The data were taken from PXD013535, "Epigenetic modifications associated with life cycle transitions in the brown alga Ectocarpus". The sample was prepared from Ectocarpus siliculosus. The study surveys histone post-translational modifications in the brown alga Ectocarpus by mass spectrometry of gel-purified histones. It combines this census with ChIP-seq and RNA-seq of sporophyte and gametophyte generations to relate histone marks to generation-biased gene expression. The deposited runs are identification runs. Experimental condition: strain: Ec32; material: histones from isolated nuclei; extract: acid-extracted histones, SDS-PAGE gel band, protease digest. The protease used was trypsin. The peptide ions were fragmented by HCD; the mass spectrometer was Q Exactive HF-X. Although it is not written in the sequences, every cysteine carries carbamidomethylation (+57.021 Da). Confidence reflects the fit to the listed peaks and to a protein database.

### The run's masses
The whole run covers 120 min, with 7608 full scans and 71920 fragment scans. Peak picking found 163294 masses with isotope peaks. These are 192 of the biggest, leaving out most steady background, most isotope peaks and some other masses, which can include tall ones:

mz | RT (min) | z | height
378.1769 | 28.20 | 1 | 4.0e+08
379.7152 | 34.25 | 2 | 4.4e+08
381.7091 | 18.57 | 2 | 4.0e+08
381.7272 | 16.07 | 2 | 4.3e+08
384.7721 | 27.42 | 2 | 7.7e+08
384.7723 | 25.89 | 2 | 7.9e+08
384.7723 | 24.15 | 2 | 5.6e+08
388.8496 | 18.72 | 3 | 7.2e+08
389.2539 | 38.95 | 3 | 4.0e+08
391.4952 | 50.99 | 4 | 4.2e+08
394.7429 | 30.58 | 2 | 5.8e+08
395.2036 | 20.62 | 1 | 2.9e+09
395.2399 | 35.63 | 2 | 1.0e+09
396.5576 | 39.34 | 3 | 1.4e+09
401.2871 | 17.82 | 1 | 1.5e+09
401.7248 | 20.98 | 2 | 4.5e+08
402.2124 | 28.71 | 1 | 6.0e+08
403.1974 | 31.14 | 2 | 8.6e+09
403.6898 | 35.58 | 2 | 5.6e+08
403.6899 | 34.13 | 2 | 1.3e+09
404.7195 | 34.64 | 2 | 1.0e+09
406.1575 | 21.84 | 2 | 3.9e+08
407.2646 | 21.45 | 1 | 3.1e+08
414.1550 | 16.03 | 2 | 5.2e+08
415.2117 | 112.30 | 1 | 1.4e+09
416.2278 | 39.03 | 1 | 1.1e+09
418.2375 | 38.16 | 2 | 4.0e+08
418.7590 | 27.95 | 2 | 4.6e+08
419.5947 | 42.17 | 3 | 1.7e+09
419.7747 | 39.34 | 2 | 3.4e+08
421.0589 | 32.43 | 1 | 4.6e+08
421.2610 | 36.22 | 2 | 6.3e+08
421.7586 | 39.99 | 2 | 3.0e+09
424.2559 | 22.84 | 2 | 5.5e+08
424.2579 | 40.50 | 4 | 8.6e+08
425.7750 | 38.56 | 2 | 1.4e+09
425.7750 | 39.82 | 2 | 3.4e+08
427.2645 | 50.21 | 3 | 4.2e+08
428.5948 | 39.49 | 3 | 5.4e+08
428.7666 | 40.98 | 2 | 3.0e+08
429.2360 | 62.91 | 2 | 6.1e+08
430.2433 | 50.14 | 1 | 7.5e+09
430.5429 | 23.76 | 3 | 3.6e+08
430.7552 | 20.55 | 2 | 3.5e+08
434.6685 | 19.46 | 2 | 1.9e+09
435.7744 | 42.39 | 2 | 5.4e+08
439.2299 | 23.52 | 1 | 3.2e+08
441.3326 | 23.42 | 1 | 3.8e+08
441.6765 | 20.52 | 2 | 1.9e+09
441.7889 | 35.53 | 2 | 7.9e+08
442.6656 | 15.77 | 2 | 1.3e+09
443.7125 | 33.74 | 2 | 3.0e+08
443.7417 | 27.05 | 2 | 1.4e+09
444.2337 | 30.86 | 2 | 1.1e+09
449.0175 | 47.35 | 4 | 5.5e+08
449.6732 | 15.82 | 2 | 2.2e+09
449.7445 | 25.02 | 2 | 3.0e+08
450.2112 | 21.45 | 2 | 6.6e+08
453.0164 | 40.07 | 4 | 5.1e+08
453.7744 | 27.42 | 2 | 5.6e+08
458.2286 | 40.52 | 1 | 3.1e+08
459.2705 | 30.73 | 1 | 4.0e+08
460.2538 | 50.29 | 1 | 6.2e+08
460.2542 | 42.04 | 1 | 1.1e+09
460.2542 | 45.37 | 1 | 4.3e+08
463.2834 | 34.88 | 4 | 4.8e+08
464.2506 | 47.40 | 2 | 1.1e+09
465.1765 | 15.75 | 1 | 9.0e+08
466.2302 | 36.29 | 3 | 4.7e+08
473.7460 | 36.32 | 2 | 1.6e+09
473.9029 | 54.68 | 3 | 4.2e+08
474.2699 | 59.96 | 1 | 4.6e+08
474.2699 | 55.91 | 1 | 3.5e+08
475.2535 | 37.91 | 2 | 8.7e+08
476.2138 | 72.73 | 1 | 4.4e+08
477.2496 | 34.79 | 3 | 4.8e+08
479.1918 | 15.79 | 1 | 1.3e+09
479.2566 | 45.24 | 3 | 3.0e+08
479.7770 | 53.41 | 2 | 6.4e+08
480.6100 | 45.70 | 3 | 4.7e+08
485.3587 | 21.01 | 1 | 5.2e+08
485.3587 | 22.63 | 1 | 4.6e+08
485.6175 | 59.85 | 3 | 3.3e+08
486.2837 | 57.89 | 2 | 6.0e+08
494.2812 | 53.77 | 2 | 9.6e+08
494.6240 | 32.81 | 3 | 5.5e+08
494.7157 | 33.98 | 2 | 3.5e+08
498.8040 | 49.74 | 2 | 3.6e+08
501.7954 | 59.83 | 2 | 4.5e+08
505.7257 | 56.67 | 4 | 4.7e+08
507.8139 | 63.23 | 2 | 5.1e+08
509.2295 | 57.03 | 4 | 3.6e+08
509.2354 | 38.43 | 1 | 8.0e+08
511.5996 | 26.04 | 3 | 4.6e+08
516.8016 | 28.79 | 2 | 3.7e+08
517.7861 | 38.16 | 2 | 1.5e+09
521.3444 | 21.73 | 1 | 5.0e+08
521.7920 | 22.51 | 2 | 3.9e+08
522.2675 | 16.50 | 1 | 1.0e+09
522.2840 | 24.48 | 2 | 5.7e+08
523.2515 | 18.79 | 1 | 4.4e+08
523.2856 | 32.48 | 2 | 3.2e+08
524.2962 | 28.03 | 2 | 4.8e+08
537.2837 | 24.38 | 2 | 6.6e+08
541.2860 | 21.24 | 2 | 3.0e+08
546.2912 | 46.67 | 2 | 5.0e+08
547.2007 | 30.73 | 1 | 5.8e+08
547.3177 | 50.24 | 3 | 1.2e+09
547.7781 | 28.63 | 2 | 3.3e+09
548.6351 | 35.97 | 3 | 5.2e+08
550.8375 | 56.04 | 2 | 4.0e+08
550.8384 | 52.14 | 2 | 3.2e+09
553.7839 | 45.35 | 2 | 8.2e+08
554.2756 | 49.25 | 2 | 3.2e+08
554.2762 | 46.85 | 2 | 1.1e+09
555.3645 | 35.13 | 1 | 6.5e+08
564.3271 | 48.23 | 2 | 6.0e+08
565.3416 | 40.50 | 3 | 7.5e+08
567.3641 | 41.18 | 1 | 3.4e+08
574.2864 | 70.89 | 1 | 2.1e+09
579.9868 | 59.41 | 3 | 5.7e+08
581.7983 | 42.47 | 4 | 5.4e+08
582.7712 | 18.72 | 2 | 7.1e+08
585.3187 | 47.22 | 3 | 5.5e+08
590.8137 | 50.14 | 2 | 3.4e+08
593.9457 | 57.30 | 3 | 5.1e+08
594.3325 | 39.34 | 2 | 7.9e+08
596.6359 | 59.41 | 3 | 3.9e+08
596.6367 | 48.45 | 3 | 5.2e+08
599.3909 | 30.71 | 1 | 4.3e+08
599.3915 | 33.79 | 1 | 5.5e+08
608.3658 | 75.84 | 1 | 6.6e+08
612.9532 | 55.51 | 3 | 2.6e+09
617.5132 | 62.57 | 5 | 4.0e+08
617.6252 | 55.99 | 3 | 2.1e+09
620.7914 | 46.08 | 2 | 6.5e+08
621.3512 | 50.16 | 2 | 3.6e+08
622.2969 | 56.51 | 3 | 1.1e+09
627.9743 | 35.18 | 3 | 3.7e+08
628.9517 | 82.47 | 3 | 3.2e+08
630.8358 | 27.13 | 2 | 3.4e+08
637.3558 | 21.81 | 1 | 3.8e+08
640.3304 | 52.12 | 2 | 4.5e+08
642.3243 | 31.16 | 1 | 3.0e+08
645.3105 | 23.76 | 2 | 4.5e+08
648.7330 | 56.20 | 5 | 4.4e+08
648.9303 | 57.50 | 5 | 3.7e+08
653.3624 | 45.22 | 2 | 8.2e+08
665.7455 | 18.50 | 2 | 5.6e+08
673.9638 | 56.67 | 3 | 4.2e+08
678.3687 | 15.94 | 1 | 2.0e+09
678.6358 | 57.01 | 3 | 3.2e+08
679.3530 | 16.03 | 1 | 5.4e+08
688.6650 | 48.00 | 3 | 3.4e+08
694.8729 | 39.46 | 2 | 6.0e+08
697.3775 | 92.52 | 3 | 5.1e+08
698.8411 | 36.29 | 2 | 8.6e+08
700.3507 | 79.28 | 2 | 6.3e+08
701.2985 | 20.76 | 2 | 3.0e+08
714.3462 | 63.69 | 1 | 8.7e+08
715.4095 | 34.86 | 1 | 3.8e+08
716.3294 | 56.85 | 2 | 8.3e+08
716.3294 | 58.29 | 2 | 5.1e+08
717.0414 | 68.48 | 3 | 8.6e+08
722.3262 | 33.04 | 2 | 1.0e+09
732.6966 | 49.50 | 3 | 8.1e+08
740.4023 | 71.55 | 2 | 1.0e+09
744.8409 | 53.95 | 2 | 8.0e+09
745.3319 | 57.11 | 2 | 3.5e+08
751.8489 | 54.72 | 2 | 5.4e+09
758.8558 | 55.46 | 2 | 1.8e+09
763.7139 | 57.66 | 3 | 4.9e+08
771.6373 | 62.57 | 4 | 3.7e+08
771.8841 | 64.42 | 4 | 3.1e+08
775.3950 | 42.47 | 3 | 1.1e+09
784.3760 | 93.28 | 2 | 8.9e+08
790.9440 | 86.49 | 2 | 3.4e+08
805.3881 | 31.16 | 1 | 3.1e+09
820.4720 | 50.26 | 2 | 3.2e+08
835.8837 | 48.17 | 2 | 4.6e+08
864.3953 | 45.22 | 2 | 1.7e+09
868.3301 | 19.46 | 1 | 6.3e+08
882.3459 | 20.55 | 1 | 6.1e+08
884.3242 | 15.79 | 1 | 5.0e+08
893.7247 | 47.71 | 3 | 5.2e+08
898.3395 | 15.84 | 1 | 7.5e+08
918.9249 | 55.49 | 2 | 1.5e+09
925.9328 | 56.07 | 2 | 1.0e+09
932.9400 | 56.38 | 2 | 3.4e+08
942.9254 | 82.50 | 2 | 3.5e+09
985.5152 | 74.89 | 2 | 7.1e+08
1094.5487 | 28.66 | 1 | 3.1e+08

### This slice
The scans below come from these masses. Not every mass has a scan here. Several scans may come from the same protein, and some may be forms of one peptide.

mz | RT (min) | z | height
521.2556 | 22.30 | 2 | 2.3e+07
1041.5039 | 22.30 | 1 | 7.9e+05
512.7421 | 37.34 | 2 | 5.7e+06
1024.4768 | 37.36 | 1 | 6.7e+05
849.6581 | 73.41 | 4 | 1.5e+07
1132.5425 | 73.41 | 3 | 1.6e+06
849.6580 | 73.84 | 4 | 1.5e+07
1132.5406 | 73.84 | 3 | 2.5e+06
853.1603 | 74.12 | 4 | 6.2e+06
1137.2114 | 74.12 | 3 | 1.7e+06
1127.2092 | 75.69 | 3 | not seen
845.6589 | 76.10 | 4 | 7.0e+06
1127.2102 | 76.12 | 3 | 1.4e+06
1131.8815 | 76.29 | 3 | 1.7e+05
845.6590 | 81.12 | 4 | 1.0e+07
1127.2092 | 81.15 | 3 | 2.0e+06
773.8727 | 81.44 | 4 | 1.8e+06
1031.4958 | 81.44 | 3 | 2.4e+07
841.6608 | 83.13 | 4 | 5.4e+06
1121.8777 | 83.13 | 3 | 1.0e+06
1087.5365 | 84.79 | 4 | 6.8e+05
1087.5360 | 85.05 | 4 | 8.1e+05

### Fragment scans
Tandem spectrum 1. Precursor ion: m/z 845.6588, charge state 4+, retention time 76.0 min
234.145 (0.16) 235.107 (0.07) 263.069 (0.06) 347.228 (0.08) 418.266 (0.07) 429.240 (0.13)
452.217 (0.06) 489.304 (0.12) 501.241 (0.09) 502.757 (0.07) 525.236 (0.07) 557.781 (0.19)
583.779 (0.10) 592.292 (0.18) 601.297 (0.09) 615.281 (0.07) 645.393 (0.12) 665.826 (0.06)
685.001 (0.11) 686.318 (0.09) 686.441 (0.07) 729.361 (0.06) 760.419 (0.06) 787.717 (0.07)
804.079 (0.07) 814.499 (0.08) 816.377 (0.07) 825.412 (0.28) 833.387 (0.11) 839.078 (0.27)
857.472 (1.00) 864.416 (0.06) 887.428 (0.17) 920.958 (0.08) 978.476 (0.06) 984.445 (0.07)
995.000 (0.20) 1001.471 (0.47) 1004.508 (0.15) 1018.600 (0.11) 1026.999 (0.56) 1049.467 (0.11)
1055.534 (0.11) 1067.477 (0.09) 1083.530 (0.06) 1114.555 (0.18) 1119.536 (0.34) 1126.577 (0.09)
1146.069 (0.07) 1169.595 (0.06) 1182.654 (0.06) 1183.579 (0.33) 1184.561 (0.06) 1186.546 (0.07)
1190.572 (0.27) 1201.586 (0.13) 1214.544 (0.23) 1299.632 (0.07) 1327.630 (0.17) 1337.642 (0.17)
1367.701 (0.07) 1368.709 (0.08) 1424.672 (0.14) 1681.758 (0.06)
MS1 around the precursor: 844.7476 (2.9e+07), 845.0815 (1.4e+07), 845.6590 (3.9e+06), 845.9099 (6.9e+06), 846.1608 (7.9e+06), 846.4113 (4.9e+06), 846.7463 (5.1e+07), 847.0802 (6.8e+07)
Ranked matches:
1. MRVTQGCFSFLPDLSDDQIKQQVAYAM(ox)SK (90%)
Protein: a variant or close relative of Ribulose bisphosphate carboxylase small subunit (rbcS, P24395)
Ion assignments: y2 +SK 234.15 | y4 +AM(ox) 452.22 | y5 +Y 615.28 | y6 +A 686.32 | y10 1169.60 | y15²⁺ 864.42 | y16²⁺ +L 920.96 | y17²⁺ +D 978.48 | y18²⁺ +P 1027.00 | y18³⁺ 685.00 | b9 1067.48 | b10 +F 1214.54 | b11 +L 1327.63 | b12 +P 1424.67 | b18²⁺ 1049.47 | y18-CH4SO²⁺ 995.00 | b9-H2O²⁺ 525.24 | a10 1186.55 | a11 1299.63

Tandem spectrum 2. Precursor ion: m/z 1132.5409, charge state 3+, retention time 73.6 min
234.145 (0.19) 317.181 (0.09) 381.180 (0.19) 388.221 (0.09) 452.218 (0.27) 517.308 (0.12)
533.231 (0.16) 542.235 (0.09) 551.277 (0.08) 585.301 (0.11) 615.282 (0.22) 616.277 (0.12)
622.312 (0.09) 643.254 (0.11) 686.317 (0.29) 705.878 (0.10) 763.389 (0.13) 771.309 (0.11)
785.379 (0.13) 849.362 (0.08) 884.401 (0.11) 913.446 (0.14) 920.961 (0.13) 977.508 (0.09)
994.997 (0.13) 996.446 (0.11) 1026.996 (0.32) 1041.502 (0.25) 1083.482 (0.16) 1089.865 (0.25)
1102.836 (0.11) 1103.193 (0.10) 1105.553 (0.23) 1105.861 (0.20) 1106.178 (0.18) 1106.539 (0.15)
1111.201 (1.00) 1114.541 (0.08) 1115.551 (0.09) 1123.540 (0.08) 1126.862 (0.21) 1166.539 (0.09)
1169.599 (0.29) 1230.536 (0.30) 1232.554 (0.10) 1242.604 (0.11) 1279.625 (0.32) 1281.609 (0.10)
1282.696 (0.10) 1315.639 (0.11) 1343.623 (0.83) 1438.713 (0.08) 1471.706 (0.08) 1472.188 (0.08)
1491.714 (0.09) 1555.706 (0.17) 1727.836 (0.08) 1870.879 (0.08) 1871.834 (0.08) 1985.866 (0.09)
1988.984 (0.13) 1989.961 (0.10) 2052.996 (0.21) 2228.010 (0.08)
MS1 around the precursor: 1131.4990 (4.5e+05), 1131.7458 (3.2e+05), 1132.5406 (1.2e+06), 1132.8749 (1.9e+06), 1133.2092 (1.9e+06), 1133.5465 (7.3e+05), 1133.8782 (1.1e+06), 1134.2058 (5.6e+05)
Relative to scan 1, the neutral mass is about 15.99 Da heavier. Shared peaks include scan 1's y2, y4, y5, y6, y10, y16²⁺ and y18²⁺. Shifted by that mass: that scan's b9 to 1083.48, b10 to 1230.54, b11 to 1343.62.
Ranked matches:
1. M(ox)RVTQGCFSFLPDLSDDQIKQQVAYAM(ox)SK (99%)
Protein: a variant or close relative of Ribulose bisphosphate carboxylase small subunit (rbcS, P24395)
Ion assignments: y2 +SK 234.15 | y3 +M(ox) 381.18 | y4 +A 452.22 | y5 +Y 615.28 | y6 +A 686.32 | y7 +V 785.38 | y8 +Q 913.45 | y9 +Q 1041.50 | y10 +K 1169.60 | y10²⁺ 585.30 | y11 +I 1282.70 | y12²⁺ +Q 705.88 | y13²⁺ +D 763.39 | y15 +SD 1727.84 | y16²⁺ +L 920.96 | y18 +PD 2053.00 | y18²⁺ 1027.00 | b7 849.36 | b8 +F 996.45 | b9 +S 1083.48 | b9²⁺ 542.24 | b10 +F 1230.54 | b11 +L 1343.62 | b13 +PD 1555.71 | b16 +LSD 1870.88 | b17 +D 1985.87 | y3-CH4SO 317.18 | y4-CH4SO 388.22 | y9-CH4SO 977.51 | y18-CH4SO 1988.98 | y18-CH4SO²⁺ 995.00 | b9-H2O²⁺ 533.23 | b10-CH4SO 1166.54 | b11-CH4SO 1279.63 | b13-CH4SO 1491.71 | parent-NH3³⁺ 1126.86 | PDLSDD internal 643.25

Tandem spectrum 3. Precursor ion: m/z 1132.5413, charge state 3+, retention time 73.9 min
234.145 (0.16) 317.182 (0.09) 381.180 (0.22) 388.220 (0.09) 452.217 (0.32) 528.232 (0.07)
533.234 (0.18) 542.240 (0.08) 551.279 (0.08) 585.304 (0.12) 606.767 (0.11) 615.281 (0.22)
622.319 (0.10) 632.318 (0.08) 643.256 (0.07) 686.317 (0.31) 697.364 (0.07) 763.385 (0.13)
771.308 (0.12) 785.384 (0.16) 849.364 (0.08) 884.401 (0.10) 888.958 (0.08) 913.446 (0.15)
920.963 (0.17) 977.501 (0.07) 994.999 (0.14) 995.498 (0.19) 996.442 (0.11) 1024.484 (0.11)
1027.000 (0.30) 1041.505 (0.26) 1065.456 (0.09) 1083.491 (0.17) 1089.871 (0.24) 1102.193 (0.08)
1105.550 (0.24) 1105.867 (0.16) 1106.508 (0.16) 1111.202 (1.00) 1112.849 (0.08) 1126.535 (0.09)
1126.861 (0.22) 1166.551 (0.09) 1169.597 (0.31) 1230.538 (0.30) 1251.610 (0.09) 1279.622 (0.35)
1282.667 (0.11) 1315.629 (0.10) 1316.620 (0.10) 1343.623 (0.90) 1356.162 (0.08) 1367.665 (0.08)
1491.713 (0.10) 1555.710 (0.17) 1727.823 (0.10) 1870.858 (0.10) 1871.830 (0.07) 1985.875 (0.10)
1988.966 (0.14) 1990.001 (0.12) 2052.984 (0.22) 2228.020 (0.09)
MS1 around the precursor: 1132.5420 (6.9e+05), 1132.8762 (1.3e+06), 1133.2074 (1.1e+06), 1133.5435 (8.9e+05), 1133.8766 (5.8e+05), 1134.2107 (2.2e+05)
Same precursor as scan 2 and at about the same time. Recurring here: that scan's y9, y10, y10²⁺, y13²⁺, y15, y16²⁺, y18 and y18²⁺.
Ranked matches:
1. M(ox)RVTQGCFSFLPDLSDDQIKQQVAYAM(ox)SK (99%)
Protein: a variant or close relative of Ribulose bisphosphate carboxylase small subunit (rbcS, P24395)
Ion assignments: y2 +SK 234.15 | y3 +M(ox) 381.18 | y4 +A 452.22 | y5 +Y 615.28 | y6 +A 686.32 | y7 +V 785.38 | y8 +Q 913.45 | y9 +Q 1041.51 | y10 +K 1169.60 | y10²⁺ 585.30 | y13²⁺ +DQI 763.39 | y15 +SD 1727.82 | y16²⁺ +L 920.96 | y18 +PD 2052.98 | y18²⁺ 1027.00 | b5 632.32 | b7 +GC 849.36 | b8 +F 996.44 | b9²⁺ +S 542.24 | b10 +F 1230.54 | b11 +L 1343.62 | b13 +PD 1555.71 | b16 +LSD 1870.86 | b17 +D 1985.88 | y3-CH4SO 317.18 | y4-CH4SO 388.22 | y5-CH4SO 551.28 | y6-CH4SO 622.32 | y9-CH4SO 977.50 | y9-NH3 1024.48 | y12-NH3²⁺ 697.36 | y16-CH4SO²⁺ 888.96 | y18-CH4SO²⁺ 995.00 | b9-H2O 1065.46 | b9-H2O²⁺ 533.23 | b10-H2O²⁺ 606.77 | b11-CH4SO 1279.62 | b13-CH4SO 1491.71 | a11 1315.63 | parent-CH4SO³⁺ 1111.20 | parent-H2O³⁺ 1126.54 | parent-NH3³⁺ 1126.86 | PDLSD internal 528.23 | PDLSDD internal 643.26 | y18-CH4SO²⁺ 13C 995.50

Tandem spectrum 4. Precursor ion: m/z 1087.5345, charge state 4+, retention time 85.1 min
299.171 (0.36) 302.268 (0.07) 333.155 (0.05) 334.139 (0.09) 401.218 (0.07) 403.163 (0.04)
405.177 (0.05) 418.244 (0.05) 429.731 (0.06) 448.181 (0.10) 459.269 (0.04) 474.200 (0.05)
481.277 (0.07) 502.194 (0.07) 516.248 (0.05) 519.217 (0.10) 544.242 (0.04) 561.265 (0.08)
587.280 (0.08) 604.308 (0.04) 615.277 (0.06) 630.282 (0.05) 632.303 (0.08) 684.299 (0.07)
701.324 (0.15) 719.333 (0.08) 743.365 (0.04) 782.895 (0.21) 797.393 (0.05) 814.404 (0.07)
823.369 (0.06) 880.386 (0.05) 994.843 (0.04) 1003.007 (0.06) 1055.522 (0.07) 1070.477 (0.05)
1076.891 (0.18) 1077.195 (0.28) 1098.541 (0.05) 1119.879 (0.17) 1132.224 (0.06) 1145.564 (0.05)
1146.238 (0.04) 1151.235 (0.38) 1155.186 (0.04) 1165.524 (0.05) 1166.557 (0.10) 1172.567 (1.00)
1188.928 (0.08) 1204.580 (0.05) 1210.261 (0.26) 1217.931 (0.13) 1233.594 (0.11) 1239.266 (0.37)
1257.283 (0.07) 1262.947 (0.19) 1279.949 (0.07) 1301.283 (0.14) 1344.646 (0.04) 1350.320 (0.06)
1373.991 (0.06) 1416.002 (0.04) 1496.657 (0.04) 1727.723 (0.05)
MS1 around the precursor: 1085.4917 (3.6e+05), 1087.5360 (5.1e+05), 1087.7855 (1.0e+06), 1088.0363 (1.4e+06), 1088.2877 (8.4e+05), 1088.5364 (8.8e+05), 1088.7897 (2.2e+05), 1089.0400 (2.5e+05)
Ranked matches:
1. INAFDASIGTESCVM(ox)SFIVQRPITEPGFYLERNEVQGR (90%)
Protein: a variant or close relative of Ribulose bisphosphate carboxylase small subunit (rbcS, P24395)
Ion assignments: y4 459.27 | y7²⁺ +RNE 429.73 | y13²⁺ 782.90 | y17²⁺ 1003.01 | y28³⁺ 1119.88 | y30³⁺ +GT 1172.57 | y31³⁺ +I 1210.26 | y32³⁺ +S 1239.27 | y33³⁺ +A 1262.95 | y34³⁺ +D 1301.28 | y35³⁺ +F 1350.32 | y36³⁺ +A 1373.99 | b3 +INA 299.17 | b5 +FD 561.27 | b6 +A 632.30 | b7 +S 719.33 | b5-NH3 544.24 | b6-NH3 615.28 | b7-H2O 701.32 | b8-H2O 814.40 | a6 604.31 | NAF internal 333.16 | AFD internal 334.14 | AFDA internal 405.18 | NAFD internal 448.18

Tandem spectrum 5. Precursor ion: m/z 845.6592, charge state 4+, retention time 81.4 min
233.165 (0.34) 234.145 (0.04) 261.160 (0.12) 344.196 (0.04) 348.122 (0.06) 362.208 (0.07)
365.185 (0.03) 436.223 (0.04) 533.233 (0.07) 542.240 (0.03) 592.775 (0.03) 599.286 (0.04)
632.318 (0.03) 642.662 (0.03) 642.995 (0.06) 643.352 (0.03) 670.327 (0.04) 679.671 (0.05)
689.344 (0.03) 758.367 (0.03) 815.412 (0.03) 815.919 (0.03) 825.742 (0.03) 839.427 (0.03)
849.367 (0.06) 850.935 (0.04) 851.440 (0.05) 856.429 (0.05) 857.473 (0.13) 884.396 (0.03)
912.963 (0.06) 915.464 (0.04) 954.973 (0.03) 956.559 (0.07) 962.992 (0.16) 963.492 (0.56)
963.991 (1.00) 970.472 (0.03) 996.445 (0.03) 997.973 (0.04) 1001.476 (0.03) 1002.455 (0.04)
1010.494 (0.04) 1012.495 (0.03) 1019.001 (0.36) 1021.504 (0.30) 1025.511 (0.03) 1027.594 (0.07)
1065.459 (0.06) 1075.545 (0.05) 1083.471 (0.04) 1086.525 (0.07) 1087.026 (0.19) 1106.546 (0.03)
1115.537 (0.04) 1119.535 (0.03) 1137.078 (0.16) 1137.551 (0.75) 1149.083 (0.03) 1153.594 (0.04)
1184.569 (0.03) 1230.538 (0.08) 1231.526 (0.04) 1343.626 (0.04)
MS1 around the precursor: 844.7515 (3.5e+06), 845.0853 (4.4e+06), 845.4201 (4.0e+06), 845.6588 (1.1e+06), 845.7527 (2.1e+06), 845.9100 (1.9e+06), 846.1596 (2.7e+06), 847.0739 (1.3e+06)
Against scan 2, this peptide measures about 15.99 Da lighter. Shared peaks include that scan's b7, b8, b9, b9²⁺, b10, b11 and y2. Shifted by that mass: scan 2's y3 to 365.19, y4 to 436.22, y5 to 599.29, y6 to 670.33, y9 to 1025.51.
Ranked matches:
1. M(ox)RVTQGCFSFLPDLSDDQIKQQVAYAMSK (99%)
Protein: a variant or close relative of Ribulose bisphosphate carboxylase small subunit (rbcS, P24395)
Ion assignments: y2 +SK 234.15 | y3 +M 365.19 | y4 +A 436.22 | y5 +Y 599.29 | y6 +A 670.33 | y9 +QQV 1025.51 | y10 +K 1153.59 | y15²⁺ 856.43 | y16²⁺ +L 912.96 | y17²⁺ +D 970.47 | y18²⁺ +P 1019.00 | y18³⁺ 679.67 | y19²⁺ +L 1075.55 | y20²⁺ +F 1149.08 | b5 632.32 | b6 +G 689.34 | b7 +C 849.37 | b8 +F 996.45 | b9 +S 1083.47 | b9²⁺ 542.24 | b10 +F 1230.54 | b11 +L 1343.63 | y18-NH3²⁺ 1010.49 | b9-H2O 1065.46 | b9-H2O²⁺ 533.23

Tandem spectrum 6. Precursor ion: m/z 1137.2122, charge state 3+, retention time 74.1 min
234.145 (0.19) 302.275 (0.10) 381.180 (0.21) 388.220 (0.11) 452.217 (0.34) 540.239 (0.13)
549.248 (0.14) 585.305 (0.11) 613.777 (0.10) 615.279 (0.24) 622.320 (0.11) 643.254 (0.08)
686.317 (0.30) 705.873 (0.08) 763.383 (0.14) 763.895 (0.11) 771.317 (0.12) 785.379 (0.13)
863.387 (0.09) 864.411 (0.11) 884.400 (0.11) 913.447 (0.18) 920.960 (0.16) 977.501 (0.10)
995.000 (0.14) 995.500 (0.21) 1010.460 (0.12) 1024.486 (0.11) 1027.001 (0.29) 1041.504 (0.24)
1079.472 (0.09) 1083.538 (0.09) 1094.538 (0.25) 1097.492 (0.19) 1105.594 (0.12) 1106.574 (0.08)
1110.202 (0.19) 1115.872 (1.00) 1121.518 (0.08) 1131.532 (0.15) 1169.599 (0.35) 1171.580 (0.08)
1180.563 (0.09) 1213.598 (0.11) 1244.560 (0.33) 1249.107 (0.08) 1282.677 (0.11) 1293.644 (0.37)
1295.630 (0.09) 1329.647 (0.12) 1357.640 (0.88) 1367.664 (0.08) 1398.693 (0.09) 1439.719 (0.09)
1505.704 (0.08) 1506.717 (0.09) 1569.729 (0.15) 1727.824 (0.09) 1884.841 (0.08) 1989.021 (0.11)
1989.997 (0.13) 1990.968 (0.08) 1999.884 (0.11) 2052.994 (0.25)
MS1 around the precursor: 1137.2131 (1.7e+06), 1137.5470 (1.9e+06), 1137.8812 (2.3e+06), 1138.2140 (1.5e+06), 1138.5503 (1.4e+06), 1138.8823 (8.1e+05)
Against scan 3, this peptide measures about 14.01 Da heavier. Shared peaks include scan 3's y9, y10, y10²⁺, y13²⁺, y15, y16²⁺, y18 and y18²⁺. Shifted by that mass, divided by the ion's charge: scan 3's b7 to 863.39, b8 to 1010.46, b9²⁺ to 549.25, b10 to 1244.56, b11 to 1357.64.
Ranked matches:
1. M(ox)R(me)VTQGCFSFLPDLSDDQIKQQVAYAM(ox)SK (99%)
Protein: a variant or close relative of Ribulose bisphosphate carboxylase small subunit (rbcS, P24395)
Ion assignments: y2 +SK 234.15 | y3 +M(ox) 381.18 | y4 +A 452.22 | y5 +Y 615.28 | y6 +A 686.32 | y7 +V 785.38 | y8 +Q 913.45 | y9 +Q 1041.50 | y10 +K 1169.60 | y10²⁺ 585.31 | y11 +I 1282.68 | y12²⁺ +Q 705.87 | y13²⁺ +D 763.38 | y15 +SD 1727.82 | y15²⁺ 864.41 | y16²⁺ +L 920.96 | y18 +PD 2052.99 | y18²⁺ 1027.00 | y19²⁺ +L 1083.54 | b7 863.39 | b8 +F 1010.46 | b9 +S 1097.49 | b9²⁺ 549.25 | b10 +F 1244.56 | b11 +L 1357.64 | b13 +PD 1569.73 | b16 +LSD 1884.84 | b17 +D 1999.88 | b21²⁺ 1249.11 | y4-CH4SO 388.22 | y6-CH4SO 622.32 | y9-CH4SO 977.50 | y9-NH3 1024.49 | y10-CH4SO 1105.59 | y18-CH4SO²⁺ 995.00 | b9-H2O 1079.47 | b9-H2O²⁺ 540.24 | b10-CH4SO 1180.56 | b10-H2O²⁺ 613.78 | b11-CH4SO 1293.64 | b26-NH3²⁺ 1506.72 | a11 1329.65 | parent-NH3³⁺ 1131.53 | PDLSDD internal 643.25 | y18-CH4SO²⁺ 13C 995.50

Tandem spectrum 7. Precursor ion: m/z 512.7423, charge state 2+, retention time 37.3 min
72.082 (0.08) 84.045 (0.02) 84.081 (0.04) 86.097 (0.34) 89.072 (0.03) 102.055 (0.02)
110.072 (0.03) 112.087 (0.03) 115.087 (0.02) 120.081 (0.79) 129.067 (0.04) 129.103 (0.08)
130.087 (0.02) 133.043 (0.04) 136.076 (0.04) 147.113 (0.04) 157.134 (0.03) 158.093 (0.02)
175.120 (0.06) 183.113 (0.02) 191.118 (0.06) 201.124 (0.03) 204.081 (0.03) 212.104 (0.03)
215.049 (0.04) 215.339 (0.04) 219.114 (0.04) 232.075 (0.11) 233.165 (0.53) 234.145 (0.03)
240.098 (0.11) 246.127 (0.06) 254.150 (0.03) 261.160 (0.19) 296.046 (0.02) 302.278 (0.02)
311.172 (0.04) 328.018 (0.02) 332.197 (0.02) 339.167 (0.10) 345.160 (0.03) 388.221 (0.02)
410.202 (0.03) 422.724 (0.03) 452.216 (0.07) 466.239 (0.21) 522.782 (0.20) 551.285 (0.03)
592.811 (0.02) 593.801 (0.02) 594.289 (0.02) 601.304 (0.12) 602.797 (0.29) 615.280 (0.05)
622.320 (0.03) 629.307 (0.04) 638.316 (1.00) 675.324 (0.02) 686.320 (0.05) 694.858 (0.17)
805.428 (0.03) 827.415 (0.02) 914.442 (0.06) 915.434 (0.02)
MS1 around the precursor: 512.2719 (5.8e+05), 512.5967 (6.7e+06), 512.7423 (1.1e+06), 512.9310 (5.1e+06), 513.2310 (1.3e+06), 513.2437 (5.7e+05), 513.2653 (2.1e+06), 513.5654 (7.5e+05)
Against scan 1, the neutral mass is about 2355.14 Da lighter. Shared peaks include scan 1's y2, y4, y5 and y6.
Ranked matches:
1. (pyro)-QQVAYAM(ox)SK (90%)
Protein: a variant or close relative of Ribulose bisphosphate carboxylase small subunit (rbcS, P24395)
Ion assignments: y1 +K 147.11 | y2 +S 234.15 | y4 +AM(ox) 452.22 | y5 +Y 615.28 | y6 +A 686.32 | b2 +(pyro)-QQ 240.10 | b3 +V 339.17 | b4 +A 410.20 | y1-H2O 129.10 | y1-NH3 130.09 | y4-CH4SO 388.22 | y5-CH4SO 551.29 | y6-CH4SO 622.32 | a1 84.05 | a2 212.10 | a3 311.17 | V immonium 72.08 | K-NH3 immonium 84.08 | Y immonium 136.08

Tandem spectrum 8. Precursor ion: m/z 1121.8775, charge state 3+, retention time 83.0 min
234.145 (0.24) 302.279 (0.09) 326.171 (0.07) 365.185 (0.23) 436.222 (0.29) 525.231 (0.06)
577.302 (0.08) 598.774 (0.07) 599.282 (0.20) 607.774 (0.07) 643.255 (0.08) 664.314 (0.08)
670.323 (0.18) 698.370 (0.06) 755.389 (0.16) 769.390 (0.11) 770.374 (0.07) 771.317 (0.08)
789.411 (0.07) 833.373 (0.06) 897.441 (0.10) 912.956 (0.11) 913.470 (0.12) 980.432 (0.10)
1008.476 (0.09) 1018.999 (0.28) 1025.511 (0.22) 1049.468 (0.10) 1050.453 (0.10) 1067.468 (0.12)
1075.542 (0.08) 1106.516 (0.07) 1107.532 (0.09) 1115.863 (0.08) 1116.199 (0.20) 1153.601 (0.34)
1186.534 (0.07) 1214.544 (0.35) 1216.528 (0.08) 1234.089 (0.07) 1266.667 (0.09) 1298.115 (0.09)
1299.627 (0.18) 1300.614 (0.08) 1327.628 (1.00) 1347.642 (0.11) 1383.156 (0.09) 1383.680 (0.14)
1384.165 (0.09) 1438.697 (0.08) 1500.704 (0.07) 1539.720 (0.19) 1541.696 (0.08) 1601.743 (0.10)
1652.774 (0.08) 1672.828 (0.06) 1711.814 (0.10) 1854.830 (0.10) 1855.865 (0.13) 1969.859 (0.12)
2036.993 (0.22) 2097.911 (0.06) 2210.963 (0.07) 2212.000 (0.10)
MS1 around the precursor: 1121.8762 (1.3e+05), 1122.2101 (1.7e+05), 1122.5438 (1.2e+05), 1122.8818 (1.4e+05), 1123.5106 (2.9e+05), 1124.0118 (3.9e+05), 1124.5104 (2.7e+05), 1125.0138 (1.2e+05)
Against scan 1, the neutral mass is about 16.00 Da lighter. Recurring here: scan 1's b9, b10, b11, b18²⁺ and y2. Shifted by that mass, divided by the ion's charge: that scan's y4 to 436.22, y5 to 599.28, y6 to 670.32, y10 to 1153.60, y16²⁺ to 912.96.
Ranked matches:
1. MRVTQGCFSFLPDLSDDQIKQQVAYAMSK (99%)
Protein: a variant or close relative of Ribulose bisphosphate carboxylase small subunit (rbcS, P24395)
Ion assignments: y2 +SK 234.15 | y3 +M 365.19 | y4 +A 436.22 | y5 +Y 599.28 | y6 +A 670.32 | y7 +V 769.39 | y8 +Q 897.44 | y9 +Q 1025.51 | y10 +K 1153.60 | y10²⁺ 577.30 | y11 +I 1266.67 | y13²⁺ +DQ 755.39 | y15 +SD 1711.81 | y16²⁺ +L 912.96 | y18 +PD 2036.99 | y18²⁺ 1019.00 | y19²⁺ +L 1075.54 | y25²⁺ 1438.70 | b7 833.37 | b8 +F 980.43 | b9 +S 1067.47 | b10 +F 1214.54 | b10²⁺ 607.77 | b11 +L 1327.63 | b11²⁺ 664.31 | b13 +PD 1539.72 | b14 +L 1652.77 | b16 +SD 1854.83 | b17 +D 1969.86 | b18 +Q 2097.91 | b18²⁺ 1049.47 | b21²⁺ +IKQ 1234.09 | b22²⁺ +Q 1298.12 | b23²⁺ +V 1347.64 | b24²⁺ +A 1383.16 | y9-NH3 1008.48 | b9-NH3 1050.45 | b9-H2O²⁺ 525.23 | b10-H2O²⁺ 598.77 | a11 1299.63 | parent-H2O³⁺ 1115.86 | parent-NH3³⁺ 1116.20 | LPD internal 326.17 | PDLSDD internal 643.26

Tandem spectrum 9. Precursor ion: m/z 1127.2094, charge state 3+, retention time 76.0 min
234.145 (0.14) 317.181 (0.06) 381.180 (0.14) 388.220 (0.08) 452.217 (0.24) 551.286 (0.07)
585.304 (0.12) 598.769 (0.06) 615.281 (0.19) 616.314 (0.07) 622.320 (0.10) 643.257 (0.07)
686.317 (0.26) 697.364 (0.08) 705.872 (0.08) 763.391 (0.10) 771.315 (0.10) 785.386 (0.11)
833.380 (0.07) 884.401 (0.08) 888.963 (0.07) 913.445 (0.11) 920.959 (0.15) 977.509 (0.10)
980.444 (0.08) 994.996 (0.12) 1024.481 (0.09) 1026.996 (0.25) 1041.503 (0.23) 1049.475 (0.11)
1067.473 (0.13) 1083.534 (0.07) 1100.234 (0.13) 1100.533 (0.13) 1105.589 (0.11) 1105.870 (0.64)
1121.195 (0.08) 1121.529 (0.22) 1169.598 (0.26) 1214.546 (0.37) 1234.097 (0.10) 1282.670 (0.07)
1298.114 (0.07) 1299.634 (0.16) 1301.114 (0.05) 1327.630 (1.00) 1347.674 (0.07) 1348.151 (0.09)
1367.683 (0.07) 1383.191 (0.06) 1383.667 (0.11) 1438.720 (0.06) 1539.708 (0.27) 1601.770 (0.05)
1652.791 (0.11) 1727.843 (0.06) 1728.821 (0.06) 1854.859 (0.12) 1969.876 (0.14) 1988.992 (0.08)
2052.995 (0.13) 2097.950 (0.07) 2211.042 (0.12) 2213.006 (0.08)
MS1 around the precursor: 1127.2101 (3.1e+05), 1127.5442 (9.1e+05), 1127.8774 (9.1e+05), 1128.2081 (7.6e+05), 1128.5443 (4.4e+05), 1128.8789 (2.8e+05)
The same neutral mass as scan 1, at another charge and at about the same time. Shared peaks include scan 1's b18²⁺, y2, y4, y5, y6, y10, y16²⁺ and y18²⁺.
Ranked matches:
1. MRVTQGCFSFLPDLSDDQIKQQVAYAM(ox)SK (99%)
Protein: a variant or close relative of Ribulose bisphosphate carboxylase small subunit (rbcS, P24395)
Ion assignments: y2 +SK 234.15 | y3 +M(ox) 381.18 | y4 +A 452.22 | y5 +Y 615.28 | y6 +A 686.32 | y7 +V 785.39 | y8 +Q 913.45 | y9 +Q 1041.50 | y10 +K 1169.60 | y10²⁺ 585.30 | y11 +I 1282.67 | y12²⁺ +Q 705.87 | y13²⁺ +D 763.39 | y15 +SD 1727.84 | y16²⁺ +L 920.96 | y18 +PD 2053.00 | y18²⁺ 1027.00 | y19²⁺ +L 1083.53 | b5 616.31 | b7 +GC 833.38 | b8 +F 980.44 | b9 +S 1067.47 | b10 +F 1214.55 | b11 +L 1327.63 | b13 +PD 1539.71 | b14 +L 1652.79 | b16 +SD 1854.86 | b17 +D 1969.88 | b18 +Q 2097.95 | b18²⁺ 1049.48 | b19 +I 2211.04 | b21²⁺ +KQ 1234.10 | b22²⁺ +Q 1298.11 | b23²⁺ +V 1347.67 | b24²⁺ +A 1383.19 | y3-CH4SO 317.18 | y4-CH4SO 388.22 | y5-CH4SO 551.29 | y6-CH4SO 622.32 | y9-CH4SO 977.51 | y9-NH3 1024.48 | y12-NH3²⁺ 697.36 | y16-CH4SO²⁺ 888.96 | y18-CH4SO 1988.99 | y18-CH4SO²⁺ 995.00 | b10-H2O²⁺ 598.77 | a11 1299.63 | parent-CH4SO³⁺ 1105.87 | parent-H2O³⁺ 1121.20 | parent-NH3³⁺ 1121.53 | PDLSDD internal 643.26

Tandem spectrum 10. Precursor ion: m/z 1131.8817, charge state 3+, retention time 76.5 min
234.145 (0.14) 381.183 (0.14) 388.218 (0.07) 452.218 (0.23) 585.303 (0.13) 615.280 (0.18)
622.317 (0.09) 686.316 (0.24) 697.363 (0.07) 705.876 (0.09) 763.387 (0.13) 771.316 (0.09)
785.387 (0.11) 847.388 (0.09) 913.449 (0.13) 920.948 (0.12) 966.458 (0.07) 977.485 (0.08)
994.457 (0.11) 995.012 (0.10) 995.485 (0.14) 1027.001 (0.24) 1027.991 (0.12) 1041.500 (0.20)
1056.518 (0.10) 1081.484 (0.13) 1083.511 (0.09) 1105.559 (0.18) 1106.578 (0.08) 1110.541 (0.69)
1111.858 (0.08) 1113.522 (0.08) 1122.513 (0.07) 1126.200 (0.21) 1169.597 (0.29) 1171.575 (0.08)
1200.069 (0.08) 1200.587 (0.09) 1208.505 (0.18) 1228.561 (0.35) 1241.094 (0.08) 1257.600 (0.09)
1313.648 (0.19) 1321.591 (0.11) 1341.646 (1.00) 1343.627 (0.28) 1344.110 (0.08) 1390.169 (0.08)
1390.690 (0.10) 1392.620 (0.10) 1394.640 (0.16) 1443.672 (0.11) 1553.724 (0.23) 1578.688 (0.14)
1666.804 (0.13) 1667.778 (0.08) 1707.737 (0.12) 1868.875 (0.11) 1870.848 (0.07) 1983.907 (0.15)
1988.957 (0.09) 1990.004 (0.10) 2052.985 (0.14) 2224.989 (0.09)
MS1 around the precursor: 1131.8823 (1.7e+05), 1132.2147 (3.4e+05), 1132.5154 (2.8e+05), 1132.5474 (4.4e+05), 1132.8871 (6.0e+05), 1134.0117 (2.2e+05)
Compared with scan 6, this peptide measures about 15.99 Da lighter. The peaks in common include that scan's y9, y10, y10²⁺, y12²⁺, y13²⁺, y16²⁺, y18 and y18²⁺. Moved by the same mass: scan 6's b7 to 847.39, b8 to 994.46, b9 to 1081.48, b10 to 1228.56, b11 to 1341.65.
Ranked matches:
1. MR(me)VTQGCFSFLPDLSDDQIKQQVAYAM(ox)SK (99%)
Protein: a variant or close relative of Ribulose bisphosphate carboxylase small subunit (rbcS, P24395)
Ion assignments: y2 +SK 234.15 | y3 +M(ox) 381.18 | y4 +A 452.22 | y5 +Y 615.28 | y6 +A 686.32 | y7 +V 785.39 | y8 +Q 913.45 | y9 +Q 1041.50 | y10 +K 1169.60 | y10²⁺ 585.30 | y12²⁺ +QI 705.88 | y13²⁺ +D 763.39 | y16²⁺ +LSD 920.95 | y18 +PD 2052.99 | y18²⁺ 1027.00 | y21²⁺ +SFL 1200.59 | b7 847.39 | b8 +F 994.46 | b9 +S 1081.48 | b10 +F 1228.56 | b11 +L 1341.65 | b13 +PD 1553.72 | b14 +L 1666.80 | b16 +SD 1868.88 | b17 +D 1983.91 | b21²⁺ 1241.09 | b24²⁺ +QVA 1390.17 | y4-CH4SO 388.22 | y6-CH4SO 622.32 | y12-NH3²⁺ 697.36 | a8 966.46 | a11 1313.65 | parent-CH4SO³⁺ 1110.54 | parent-NH3³⁺ 1126.20
Likely co-fragmented peptide: ISQEVEGEALGDEFAGYM(ox)FR (2+, m/z 1132.51): b10 1056.52 | y10 1208.51 | y11 1321.59 | y12 1392.62 | y14 1578.69 | y15 1707.74

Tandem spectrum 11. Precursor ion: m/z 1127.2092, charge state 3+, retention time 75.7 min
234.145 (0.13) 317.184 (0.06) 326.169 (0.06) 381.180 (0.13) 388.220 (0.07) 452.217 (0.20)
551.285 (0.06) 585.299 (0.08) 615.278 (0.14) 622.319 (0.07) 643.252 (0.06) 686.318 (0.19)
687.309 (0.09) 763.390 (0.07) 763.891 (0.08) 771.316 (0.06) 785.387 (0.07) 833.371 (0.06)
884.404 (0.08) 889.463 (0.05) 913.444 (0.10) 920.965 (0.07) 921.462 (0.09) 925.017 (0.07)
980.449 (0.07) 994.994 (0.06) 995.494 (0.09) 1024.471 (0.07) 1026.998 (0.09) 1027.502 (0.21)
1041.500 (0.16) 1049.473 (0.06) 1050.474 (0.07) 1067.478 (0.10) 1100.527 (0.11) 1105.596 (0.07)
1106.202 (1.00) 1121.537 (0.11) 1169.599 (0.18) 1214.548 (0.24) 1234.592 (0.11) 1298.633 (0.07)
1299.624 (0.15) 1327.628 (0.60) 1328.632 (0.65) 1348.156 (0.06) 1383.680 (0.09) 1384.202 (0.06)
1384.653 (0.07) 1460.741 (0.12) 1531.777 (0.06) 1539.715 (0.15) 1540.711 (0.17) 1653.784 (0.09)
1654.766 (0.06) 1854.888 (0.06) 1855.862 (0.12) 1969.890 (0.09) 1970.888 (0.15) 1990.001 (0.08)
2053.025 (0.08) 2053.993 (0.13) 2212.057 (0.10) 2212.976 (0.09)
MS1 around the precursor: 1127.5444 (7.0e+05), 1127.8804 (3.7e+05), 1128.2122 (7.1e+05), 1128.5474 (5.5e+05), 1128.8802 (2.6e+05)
The same neutral mass as scan 1, at another charge and at about the same time. Shared peaks include that scan's b18²⁺, y2, y4, y5, y6, y10, y16²⁺ and y18²⁺.
Ranked matches:
1. MRVTQGCFSFLPDLSDDQIKQQVAYAM(ox)SK (99%)
Protein: a variant or close relative of Ribulose bisphosphate carboxylase small subunit (rbcS, P24395)
Ion assignments: y2 +SK 234.15 | y3 +M(ox) 381.18 | y4 +A 452.22 | y5 +Y 615.28 | y6 +A 686.32 | y7 +V 785.39 | y8 +Q 913.44 | y9 +Q 1041.50 | y10 +K 1169.60 | y10²⁺ 585.30 | y13²⁺ +DQI 763.39 | y16²⁺ +LSD 920.97 | y18²⁺ +PD 1027.00 | b7 833.37 | b8 +F 980.45 | b9 +S 1067.48 | b10 +F 1214.55 | b11 +L 1327.63 | b13 +PD 1539.72 | b17 1969.89 | b18²⁺ +Q 1049.47 | y3-CH4SO 317.18 | y4-CH4SO 388.22 | y5-CH4SO 551.29 | y6-CH4SO 622.32 | y9-NH3 1024.47 | y10-CH4SO 1105.60 | y18-CH4SO²⁺ 994.99 | parent-NH3³⁺ 1121.54 | LPD internal 326.17 | y13²⁺ 13C 763.89 | y16²⁺ 13C 921.46 | y18-CH4SO²⁺ 13C 995.49 | y18²⁺ 13C 1027.50 | b11 13C 1328.63 | b13 13C 1540.71 | b17 13C 1970.89

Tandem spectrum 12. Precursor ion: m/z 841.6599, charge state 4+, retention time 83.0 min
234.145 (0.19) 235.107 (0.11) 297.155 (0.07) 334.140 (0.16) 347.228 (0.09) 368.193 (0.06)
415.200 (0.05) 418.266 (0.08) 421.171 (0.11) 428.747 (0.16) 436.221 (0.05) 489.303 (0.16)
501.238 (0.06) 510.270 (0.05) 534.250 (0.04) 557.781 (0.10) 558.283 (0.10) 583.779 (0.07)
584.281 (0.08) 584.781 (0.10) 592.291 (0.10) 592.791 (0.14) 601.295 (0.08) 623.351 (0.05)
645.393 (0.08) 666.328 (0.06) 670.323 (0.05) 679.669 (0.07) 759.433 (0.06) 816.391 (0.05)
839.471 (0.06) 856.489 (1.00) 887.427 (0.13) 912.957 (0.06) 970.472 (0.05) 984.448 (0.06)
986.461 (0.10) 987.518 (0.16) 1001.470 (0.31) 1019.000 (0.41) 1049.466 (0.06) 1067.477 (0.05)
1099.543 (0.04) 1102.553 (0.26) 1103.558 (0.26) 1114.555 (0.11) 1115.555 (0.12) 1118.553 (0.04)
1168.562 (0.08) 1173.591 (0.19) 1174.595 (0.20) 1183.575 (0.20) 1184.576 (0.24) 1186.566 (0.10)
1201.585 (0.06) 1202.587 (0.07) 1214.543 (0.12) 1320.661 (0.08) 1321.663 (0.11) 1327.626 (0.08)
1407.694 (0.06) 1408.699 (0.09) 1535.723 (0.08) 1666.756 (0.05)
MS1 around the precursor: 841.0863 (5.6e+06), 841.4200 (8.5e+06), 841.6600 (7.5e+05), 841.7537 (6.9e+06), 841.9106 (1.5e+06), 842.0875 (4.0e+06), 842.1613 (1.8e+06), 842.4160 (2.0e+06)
The same neutral mass as scan 8, at another charge and at about the same time. Recurring here: that scan's b10, b11, b18²⁺, y2, y4, y6, y16²⁺ and y18²⁺.
Ranked matches:
1. MRVTQGCFSFLPDLSDDQIKQQVAYAMSK (90%)
Protein: a variant or close relative of Ribulose bisphosphate carboxylase small subunit (rbcS, P24395)
Ion assignments: y2 +SK 234.15 | y4 +AM 436.22 | y6 +AY 670.32 | y16²⁺ 912.96 | y17²⁺ +D 970.47 | y18²⁺ +P 1019.00 | y18³⁺ 679.67 | b9 1067.48 | b10 +F 1214.54 | b11 +L 1327.63 | b18²⁺ 1049.47 | y21-H2O²⁺ 1183.58

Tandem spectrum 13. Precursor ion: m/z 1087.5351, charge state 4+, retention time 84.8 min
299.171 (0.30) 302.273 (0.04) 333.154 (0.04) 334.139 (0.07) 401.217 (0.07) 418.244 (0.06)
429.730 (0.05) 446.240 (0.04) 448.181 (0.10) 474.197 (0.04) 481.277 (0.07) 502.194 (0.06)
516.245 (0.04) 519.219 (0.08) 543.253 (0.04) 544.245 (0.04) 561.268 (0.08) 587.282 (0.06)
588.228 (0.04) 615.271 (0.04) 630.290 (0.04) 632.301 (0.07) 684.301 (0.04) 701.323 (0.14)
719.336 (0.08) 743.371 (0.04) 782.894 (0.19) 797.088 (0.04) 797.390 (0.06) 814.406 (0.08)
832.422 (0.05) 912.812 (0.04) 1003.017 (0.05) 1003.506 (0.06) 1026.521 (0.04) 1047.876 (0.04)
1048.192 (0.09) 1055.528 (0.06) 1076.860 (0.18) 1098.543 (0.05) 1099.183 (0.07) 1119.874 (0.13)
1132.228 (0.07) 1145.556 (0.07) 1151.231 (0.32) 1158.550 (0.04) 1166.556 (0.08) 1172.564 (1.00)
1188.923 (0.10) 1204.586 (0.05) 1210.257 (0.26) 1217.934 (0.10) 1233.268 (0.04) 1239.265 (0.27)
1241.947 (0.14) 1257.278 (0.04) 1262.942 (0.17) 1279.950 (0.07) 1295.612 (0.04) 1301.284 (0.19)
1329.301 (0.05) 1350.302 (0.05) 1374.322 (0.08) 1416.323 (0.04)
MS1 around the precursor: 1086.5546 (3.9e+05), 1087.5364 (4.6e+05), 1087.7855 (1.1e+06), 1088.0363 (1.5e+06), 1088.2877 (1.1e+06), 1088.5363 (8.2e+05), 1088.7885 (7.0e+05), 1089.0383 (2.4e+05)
The same precursor as scan 4 and at about the same time. Shared peaks include scan 4's y17²⁺, y28³⁺, y30³⁺, y31³⁺, y32³⁺, y33³⁺, y34³⁺ and y35³⁺.
Ranked matches:
1. INAFDASIGTESCVM(ox)SFIVQRPITEPGFYLERNEVQGR (90%)
Protein: a variant or close relative of Ribulose bisphosphate carboxylase small subunit (rbcS, P24395)
Ion assignments: y7²⁺ 429.73 | y13²⁺ 782.89 | y17²⁺ 1003.02 | y26³⁺ 1047.88 | y27³⁺ +S 1076.86 | y28³⁺ +E 1119.87 | y30³⁺ +GT 1172.56 | y31³⁺ +I 1210.26 | y32³⁺ +S 1239.27 | y33³⁺ +A 1262.94 | y34³⁺ +D 1301.28 | y35³⁺ +F 1350.30 | b3 +INA 299.17 | b4 +F 446.24 | b5 +D 561.27 | b6 +A 632.30 | b7 +S 719.34 | b8 +I 832.42 | b5-H2O 543.25 | b5-NH3 544.25 | b6-NH3 615.27 | b7-H2O 701.32 | b8-H2O 814.41 | a4 418.24 | NAF internal 333.15 | AFD internal 334.14 | NAFD internal 448.18

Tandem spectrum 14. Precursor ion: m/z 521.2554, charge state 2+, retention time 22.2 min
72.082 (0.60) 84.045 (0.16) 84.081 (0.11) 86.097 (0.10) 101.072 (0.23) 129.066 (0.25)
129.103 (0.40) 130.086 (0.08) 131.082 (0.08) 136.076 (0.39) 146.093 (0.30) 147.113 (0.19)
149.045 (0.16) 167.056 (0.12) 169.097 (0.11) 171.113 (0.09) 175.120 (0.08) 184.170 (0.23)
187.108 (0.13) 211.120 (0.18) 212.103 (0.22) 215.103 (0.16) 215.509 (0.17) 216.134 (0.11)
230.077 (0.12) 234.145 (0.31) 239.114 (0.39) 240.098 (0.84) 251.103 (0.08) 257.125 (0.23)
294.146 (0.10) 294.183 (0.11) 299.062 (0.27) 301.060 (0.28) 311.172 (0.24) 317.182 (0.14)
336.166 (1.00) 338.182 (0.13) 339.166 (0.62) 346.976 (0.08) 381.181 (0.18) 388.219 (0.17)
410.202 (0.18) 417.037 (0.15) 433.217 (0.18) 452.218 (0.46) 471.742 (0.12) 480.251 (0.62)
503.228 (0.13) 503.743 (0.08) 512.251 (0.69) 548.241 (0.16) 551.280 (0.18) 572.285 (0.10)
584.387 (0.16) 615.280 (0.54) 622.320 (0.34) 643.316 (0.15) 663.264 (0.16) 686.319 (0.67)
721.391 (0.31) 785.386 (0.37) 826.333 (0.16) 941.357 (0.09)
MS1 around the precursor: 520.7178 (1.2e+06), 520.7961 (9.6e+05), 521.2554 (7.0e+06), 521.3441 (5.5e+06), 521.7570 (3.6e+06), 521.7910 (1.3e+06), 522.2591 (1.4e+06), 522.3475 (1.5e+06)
Against scan 7, the neutral mass is about 17.03 Da heavier. The peaks in common include scan 7's y1, y2, y4, y5 and y6. Moved by the same mass: that scan's b2 to 257.13.
Ranked matches:
1. QQVAYAM(ox)SK (99%)
Protein: a variant or close relative of Ribulose bisphosphate carboxylase small subunit (rbcS, P24395)
Ion assignments: y1 +K 147.11 | y2 +S 234.15 | y3 +M(ox) 381.18 | y4 +A 452.22 | y5 +Y 615.28 | y6 +A 686.32 | y7 +V 785.39 | b2 +QQ 257.13 | y1-H2O 129.10 | y1-NH3 130.09 | y2-H2O 216.13 | y3-CH4SO 317.18 | y4-CH4SO 388.22 | y5-CH4SO 551.28 | y6-CH4SO 622.32 | y7-CH4SO 721.39 | b2-H2O 239.11 | b2-NH3 240.10 | b3-H2O 338.18 | b3-NH3 339.17 | b4-NH3 410.20 | b5-H2O 572.29 | b6-H2O 643.32 | a1 101.07 | parent-H2O²⁺ 512.25 | VA internal 171.11 | V immonium 72.08 | Q-NH3 immonium 84.05 | K-NH3 immonium 84.08 | Y immonium 136.08

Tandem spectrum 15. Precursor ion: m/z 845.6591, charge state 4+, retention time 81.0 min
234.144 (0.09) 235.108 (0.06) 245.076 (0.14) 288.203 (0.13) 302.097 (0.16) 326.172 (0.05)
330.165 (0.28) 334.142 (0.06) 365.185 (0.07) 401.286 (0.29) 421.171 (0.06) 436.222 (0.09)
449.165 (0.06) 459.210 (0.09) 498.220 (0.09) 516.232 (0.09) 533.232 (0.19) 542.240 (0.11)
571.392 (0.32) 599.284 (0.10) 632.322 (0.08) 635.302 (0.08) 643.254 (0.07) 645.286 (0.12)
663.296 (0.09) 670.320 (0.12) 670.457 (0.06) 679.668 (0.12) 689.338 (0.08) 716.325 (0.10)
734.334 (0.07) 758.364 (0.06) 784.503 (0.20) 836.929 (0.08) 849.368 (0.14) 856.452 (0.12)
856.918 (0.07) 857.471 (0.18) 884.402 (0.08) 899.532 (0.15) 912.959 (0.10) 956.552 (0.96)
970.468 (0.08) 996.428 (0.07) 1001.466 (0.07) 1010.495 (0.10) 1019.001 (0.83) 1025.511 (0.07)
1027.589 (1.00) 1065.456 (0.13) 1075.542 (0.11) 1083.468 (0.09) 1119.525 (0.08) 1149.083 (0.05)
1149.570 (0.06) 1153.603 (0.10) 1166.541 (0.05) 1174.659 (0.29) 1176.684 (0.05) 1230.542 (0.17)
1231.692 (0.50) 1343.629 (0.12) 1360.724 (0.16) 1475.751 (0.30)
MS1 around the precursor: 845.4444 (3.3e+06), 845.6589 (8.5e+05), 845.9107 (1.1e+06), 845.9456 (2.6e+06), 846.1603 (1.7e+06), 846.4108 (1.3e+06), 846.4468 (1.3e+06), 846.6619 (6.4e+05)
The same precursor as scan 5 and at about the same time. Recurring here: scan 5's y9, y10, y16²⁺, y17²⁺, y18²⁺, y18³⁺, y19²⁺ and y20²⁺.
Ranked matches:
1. M(ox)RVTQGCFSFLPDLSDDQIKQQVAYAMSK (99%)
Protein: a variant or close relative of Ribulose bisphosphate carboxylase small subunit (rbcS, P24395)
Ion assignments: y2 +SK 234.14 | y3 +M 365.19 | y4 +A 436.22 | y5 +Y 599.28 | y6 +A 670.32 | y9 +QQV 1025.51 | y10 +K 1153.60 | y16²⁺ 912.96 | y17²⁺ +D 970.47 | y18²⁺ +P 1019.00 | y18³⁺ 679.67 | y19²⁺ +L 1075.54 | y20²⁺ +F 1149.08 | b5 632.32 | b6 +G 689.34 | b7 +C 849.37 | b8 +F 996.43 | b9 +S 1083.47 | b9²⁺ 542.24 | b10 +F 1230.54 | b11 +L 1343.63 | y18-NH3²⁺ 1010.50 | b9-H2O 1065.46 | b9-H2O²⁺ 533.23 | b10-CH4SO 1166.54 | LPD internal 326.17 | PDLSDD internal 643.25

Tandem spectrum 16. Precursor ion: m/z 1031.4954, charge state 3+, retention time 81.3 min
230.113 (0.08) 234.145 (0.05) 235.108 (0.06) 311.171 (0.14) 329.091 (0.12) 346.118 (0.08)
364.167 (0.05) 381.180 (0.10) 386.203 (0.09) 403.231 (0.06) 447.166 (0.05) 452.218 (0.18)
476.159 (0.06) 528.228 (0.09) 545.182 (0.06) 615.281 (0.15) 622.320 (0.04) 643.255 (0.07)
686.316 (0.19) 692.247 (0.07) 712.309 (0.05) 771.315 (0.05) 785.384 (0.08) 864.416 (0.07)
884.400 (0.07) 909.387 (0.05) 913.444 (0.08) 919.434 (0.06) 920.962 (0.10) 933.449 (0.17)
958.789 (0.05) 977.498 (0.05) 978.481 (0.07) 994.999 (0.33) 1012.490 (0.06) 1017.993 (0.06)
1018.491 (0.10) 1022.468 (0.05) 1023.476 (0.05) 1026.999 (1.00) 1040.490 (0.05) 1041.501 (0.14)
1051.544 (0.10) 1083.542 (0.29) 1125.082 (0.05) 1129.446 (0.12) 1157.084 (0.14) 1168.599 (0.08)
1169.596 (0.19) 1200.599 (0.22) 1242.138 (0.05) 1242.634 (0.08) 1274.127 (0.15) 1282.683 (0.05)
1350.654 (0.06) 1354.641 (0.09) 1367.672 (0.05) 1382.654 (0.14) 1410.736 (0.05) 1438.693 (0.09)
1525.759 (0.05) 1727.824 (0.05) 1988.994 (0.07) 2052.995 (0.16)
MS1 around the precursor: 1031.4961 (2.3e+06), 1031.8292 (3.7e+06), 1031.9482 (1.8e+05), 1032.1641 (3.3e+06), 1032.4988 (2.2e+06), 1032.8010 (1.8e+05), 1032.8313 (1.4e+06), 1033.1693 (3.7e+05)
Compared with scan 11, the neutral mass is about 287.14 Da lighter. The peaks in common include scan 11's y5, y6, y7, y8, y9, y10, y16²⁺ and y18²⁺. Moved by the same mass: scan 11's b11 to 1040.49 (b9 here).
Ranked matches:
1. VTQGCFSFLPDLSDDQIKQQVAYAM(ox)SK (99%)
Protein: a variant or close relative of Ribulose bisphosphate carboxylase small subunit (rbcS, P24395)
Ion assignments: y2 +SK 234.15 | y3 +M(ox) 381.18 | y4 +A 452.22 | y5 +Y 615.28 | y6 +A 686.32 | y7 +V 785.38 | y8 +Q 913.44 | y9 +Q 1041.50 | y10 +K 1169.60 | y11 +I 1282.68 | y12 +Q 1410.74 | y13 +D 1525.76 | y15 +SD 1727.82 | y15²⁺ 864.42 | y16²⁺ +L 920.96 | y17²⁺ +D 978.48 | y18 +P 2053.00 | y18²⁺ 1027.00 | y19²⁺ +L 1083.54 | y20²⁺ +F 1157.08 | y21²⁺ +S 1200.60 | y22²⁺ +F 1274.13 | y24²⁺ +GC 1382.65 | b4 386.20 | b9 1040.49 | y6-CH4SO 622.32 | y18-CH4SO 1988.99 | y18-CH4SO²⁺ 995.00 | y18-NH3²⁺ 1018.49 | y19-CH4SO²⁺ 1051.54 | y20-CH4SO²⁺ 1125.08 | y21-CH4SO²⁺ 1168.60 | y24-CH4SO²⁺ 1350.65 | b3-H2O 311.17 | b5-H2O 528.23 | b8-H2O 909.39 | b9-H2O 1022.47 | a9 1012.49 | TQ internal 230.11 | FS internal 235.11 | QGC internal 346.12 | TQGC internal 447.17 | PDLSDD internal 643.26 | b9-H2O 13C 1023.48

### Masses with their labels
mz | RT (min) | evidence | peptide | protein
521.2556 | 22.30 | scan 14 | QQVAYAM(ox)SK | a variant or close relative of rbcS
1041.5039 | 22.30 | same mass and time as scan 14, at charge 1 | QQVAYAM(ox)SK | a variant or close relative of rbcS
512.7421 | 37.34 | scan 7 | (pyro)-QQVAYAM(ox)SK | a variant or close relative of rbcS
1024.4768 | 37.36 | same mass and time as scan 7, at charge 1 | (pyro)-QQVAYAM(ox)SK | a variant or close relative of rbcS
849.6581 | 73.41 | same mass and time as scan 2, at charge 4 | M(ox)RVTQGCFSFLPDLSDDQIKQQVAYAM(ox)SK | a variant or close relative of rbcS
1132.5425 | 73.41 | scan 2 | M(ox)RVTQGCFSFLPDLSDDQIKQQVAYAM(ox)SK | a variant or close relative of rbcS
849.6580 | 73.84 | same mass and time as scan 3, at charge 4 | M(ox)RVTQGCFSFLPDLSDDQIKQQVAYAM(ox)SK | a variant or close relative of rbcS
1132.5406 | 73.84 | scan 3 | M(ox)RVTQGCFSFLPDLSDDQIKQQVAYAM(ox)SK | a variant or close relative of rbcS
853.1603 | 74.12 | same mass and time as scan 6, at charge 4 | M(ox)R(me)VTQGCFSFLPDLSDDQIKQQVAYAM(ox)SK | a variant or close relative of rbcS
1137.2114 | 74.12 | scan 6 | M(ox)R(me)VTQGCFSFLPDLSDDQIKQQVAYAM(ox)SK | a variant or close relative of rbcS
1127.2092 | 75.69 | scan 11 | MRVTQGCFSFLPDLSDDQIKQQVAYAM(ox)SK | a variant or close relative of rbcS
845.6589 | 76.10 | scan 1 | MRVTQGCFSFLPDLSDDQIKQQVAYAM(ox)SK | a variant or close relative of rbcS
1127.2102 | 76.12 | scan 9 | MRVTQGCFSFLPDLSDDQIKQQVAYAM(ox)SK | a variant or close relative of rbcS
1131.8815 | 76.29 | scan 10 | MR(me)VTQGCFSFLPDLSDDQIKQQVAYAM(ox)SK | a variant or close relative of rbcS
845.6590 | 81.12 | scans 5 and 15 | M(ox)RVTQGCFSFLPDLSDDQIKQQVAYAMSK | a variant or close relative of rbcS
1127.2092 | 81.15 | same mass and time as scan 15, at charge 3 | M(ox)RVTQGCFSFLPDLSDDQIKQQVAYAMSK | a variant or close relative of rbcS
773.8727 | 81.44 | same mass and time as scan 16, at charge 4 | VTQGCFSFLPDLSDDQIKQQVAYAM(ox)SK | a variant or close relative of rbcS
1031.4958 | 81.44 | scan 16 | VTQGCFSFLPDLSDDQIKQQVAYAM(ox)SK | a variant or close relative of rbcS
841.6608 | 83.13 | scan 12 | MRVTQGCFSFLPDLSDDQIKQQVAYAMSK | a variant or close relative of rbcS
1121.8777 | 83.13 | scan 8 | MRVTQGCFSFLPDLSDDQIKQQVAYAMSK | a variant or close relative of rbcS
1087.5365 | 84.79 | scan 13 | INAFDASIGTESCVM(ox)SFIVQRPITEPGFYLERNEVQGR | a variant or close relative of rbcS
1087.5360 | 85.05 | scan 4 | INAFDASIGTESCVM(ox)SFIVQRPITEPGFYLERNEVQGR | a variant or close relative of rbcS

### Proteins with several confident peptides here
- Scans 1, 2, 3, 4, 5, 6, 7, 8, 9, 10, 11, 12, 13, 14, 15 and 16: 4 peptides of Ribulose bisphosphate carboxylase small subunit (rbcS, P24395) or of its close relatives.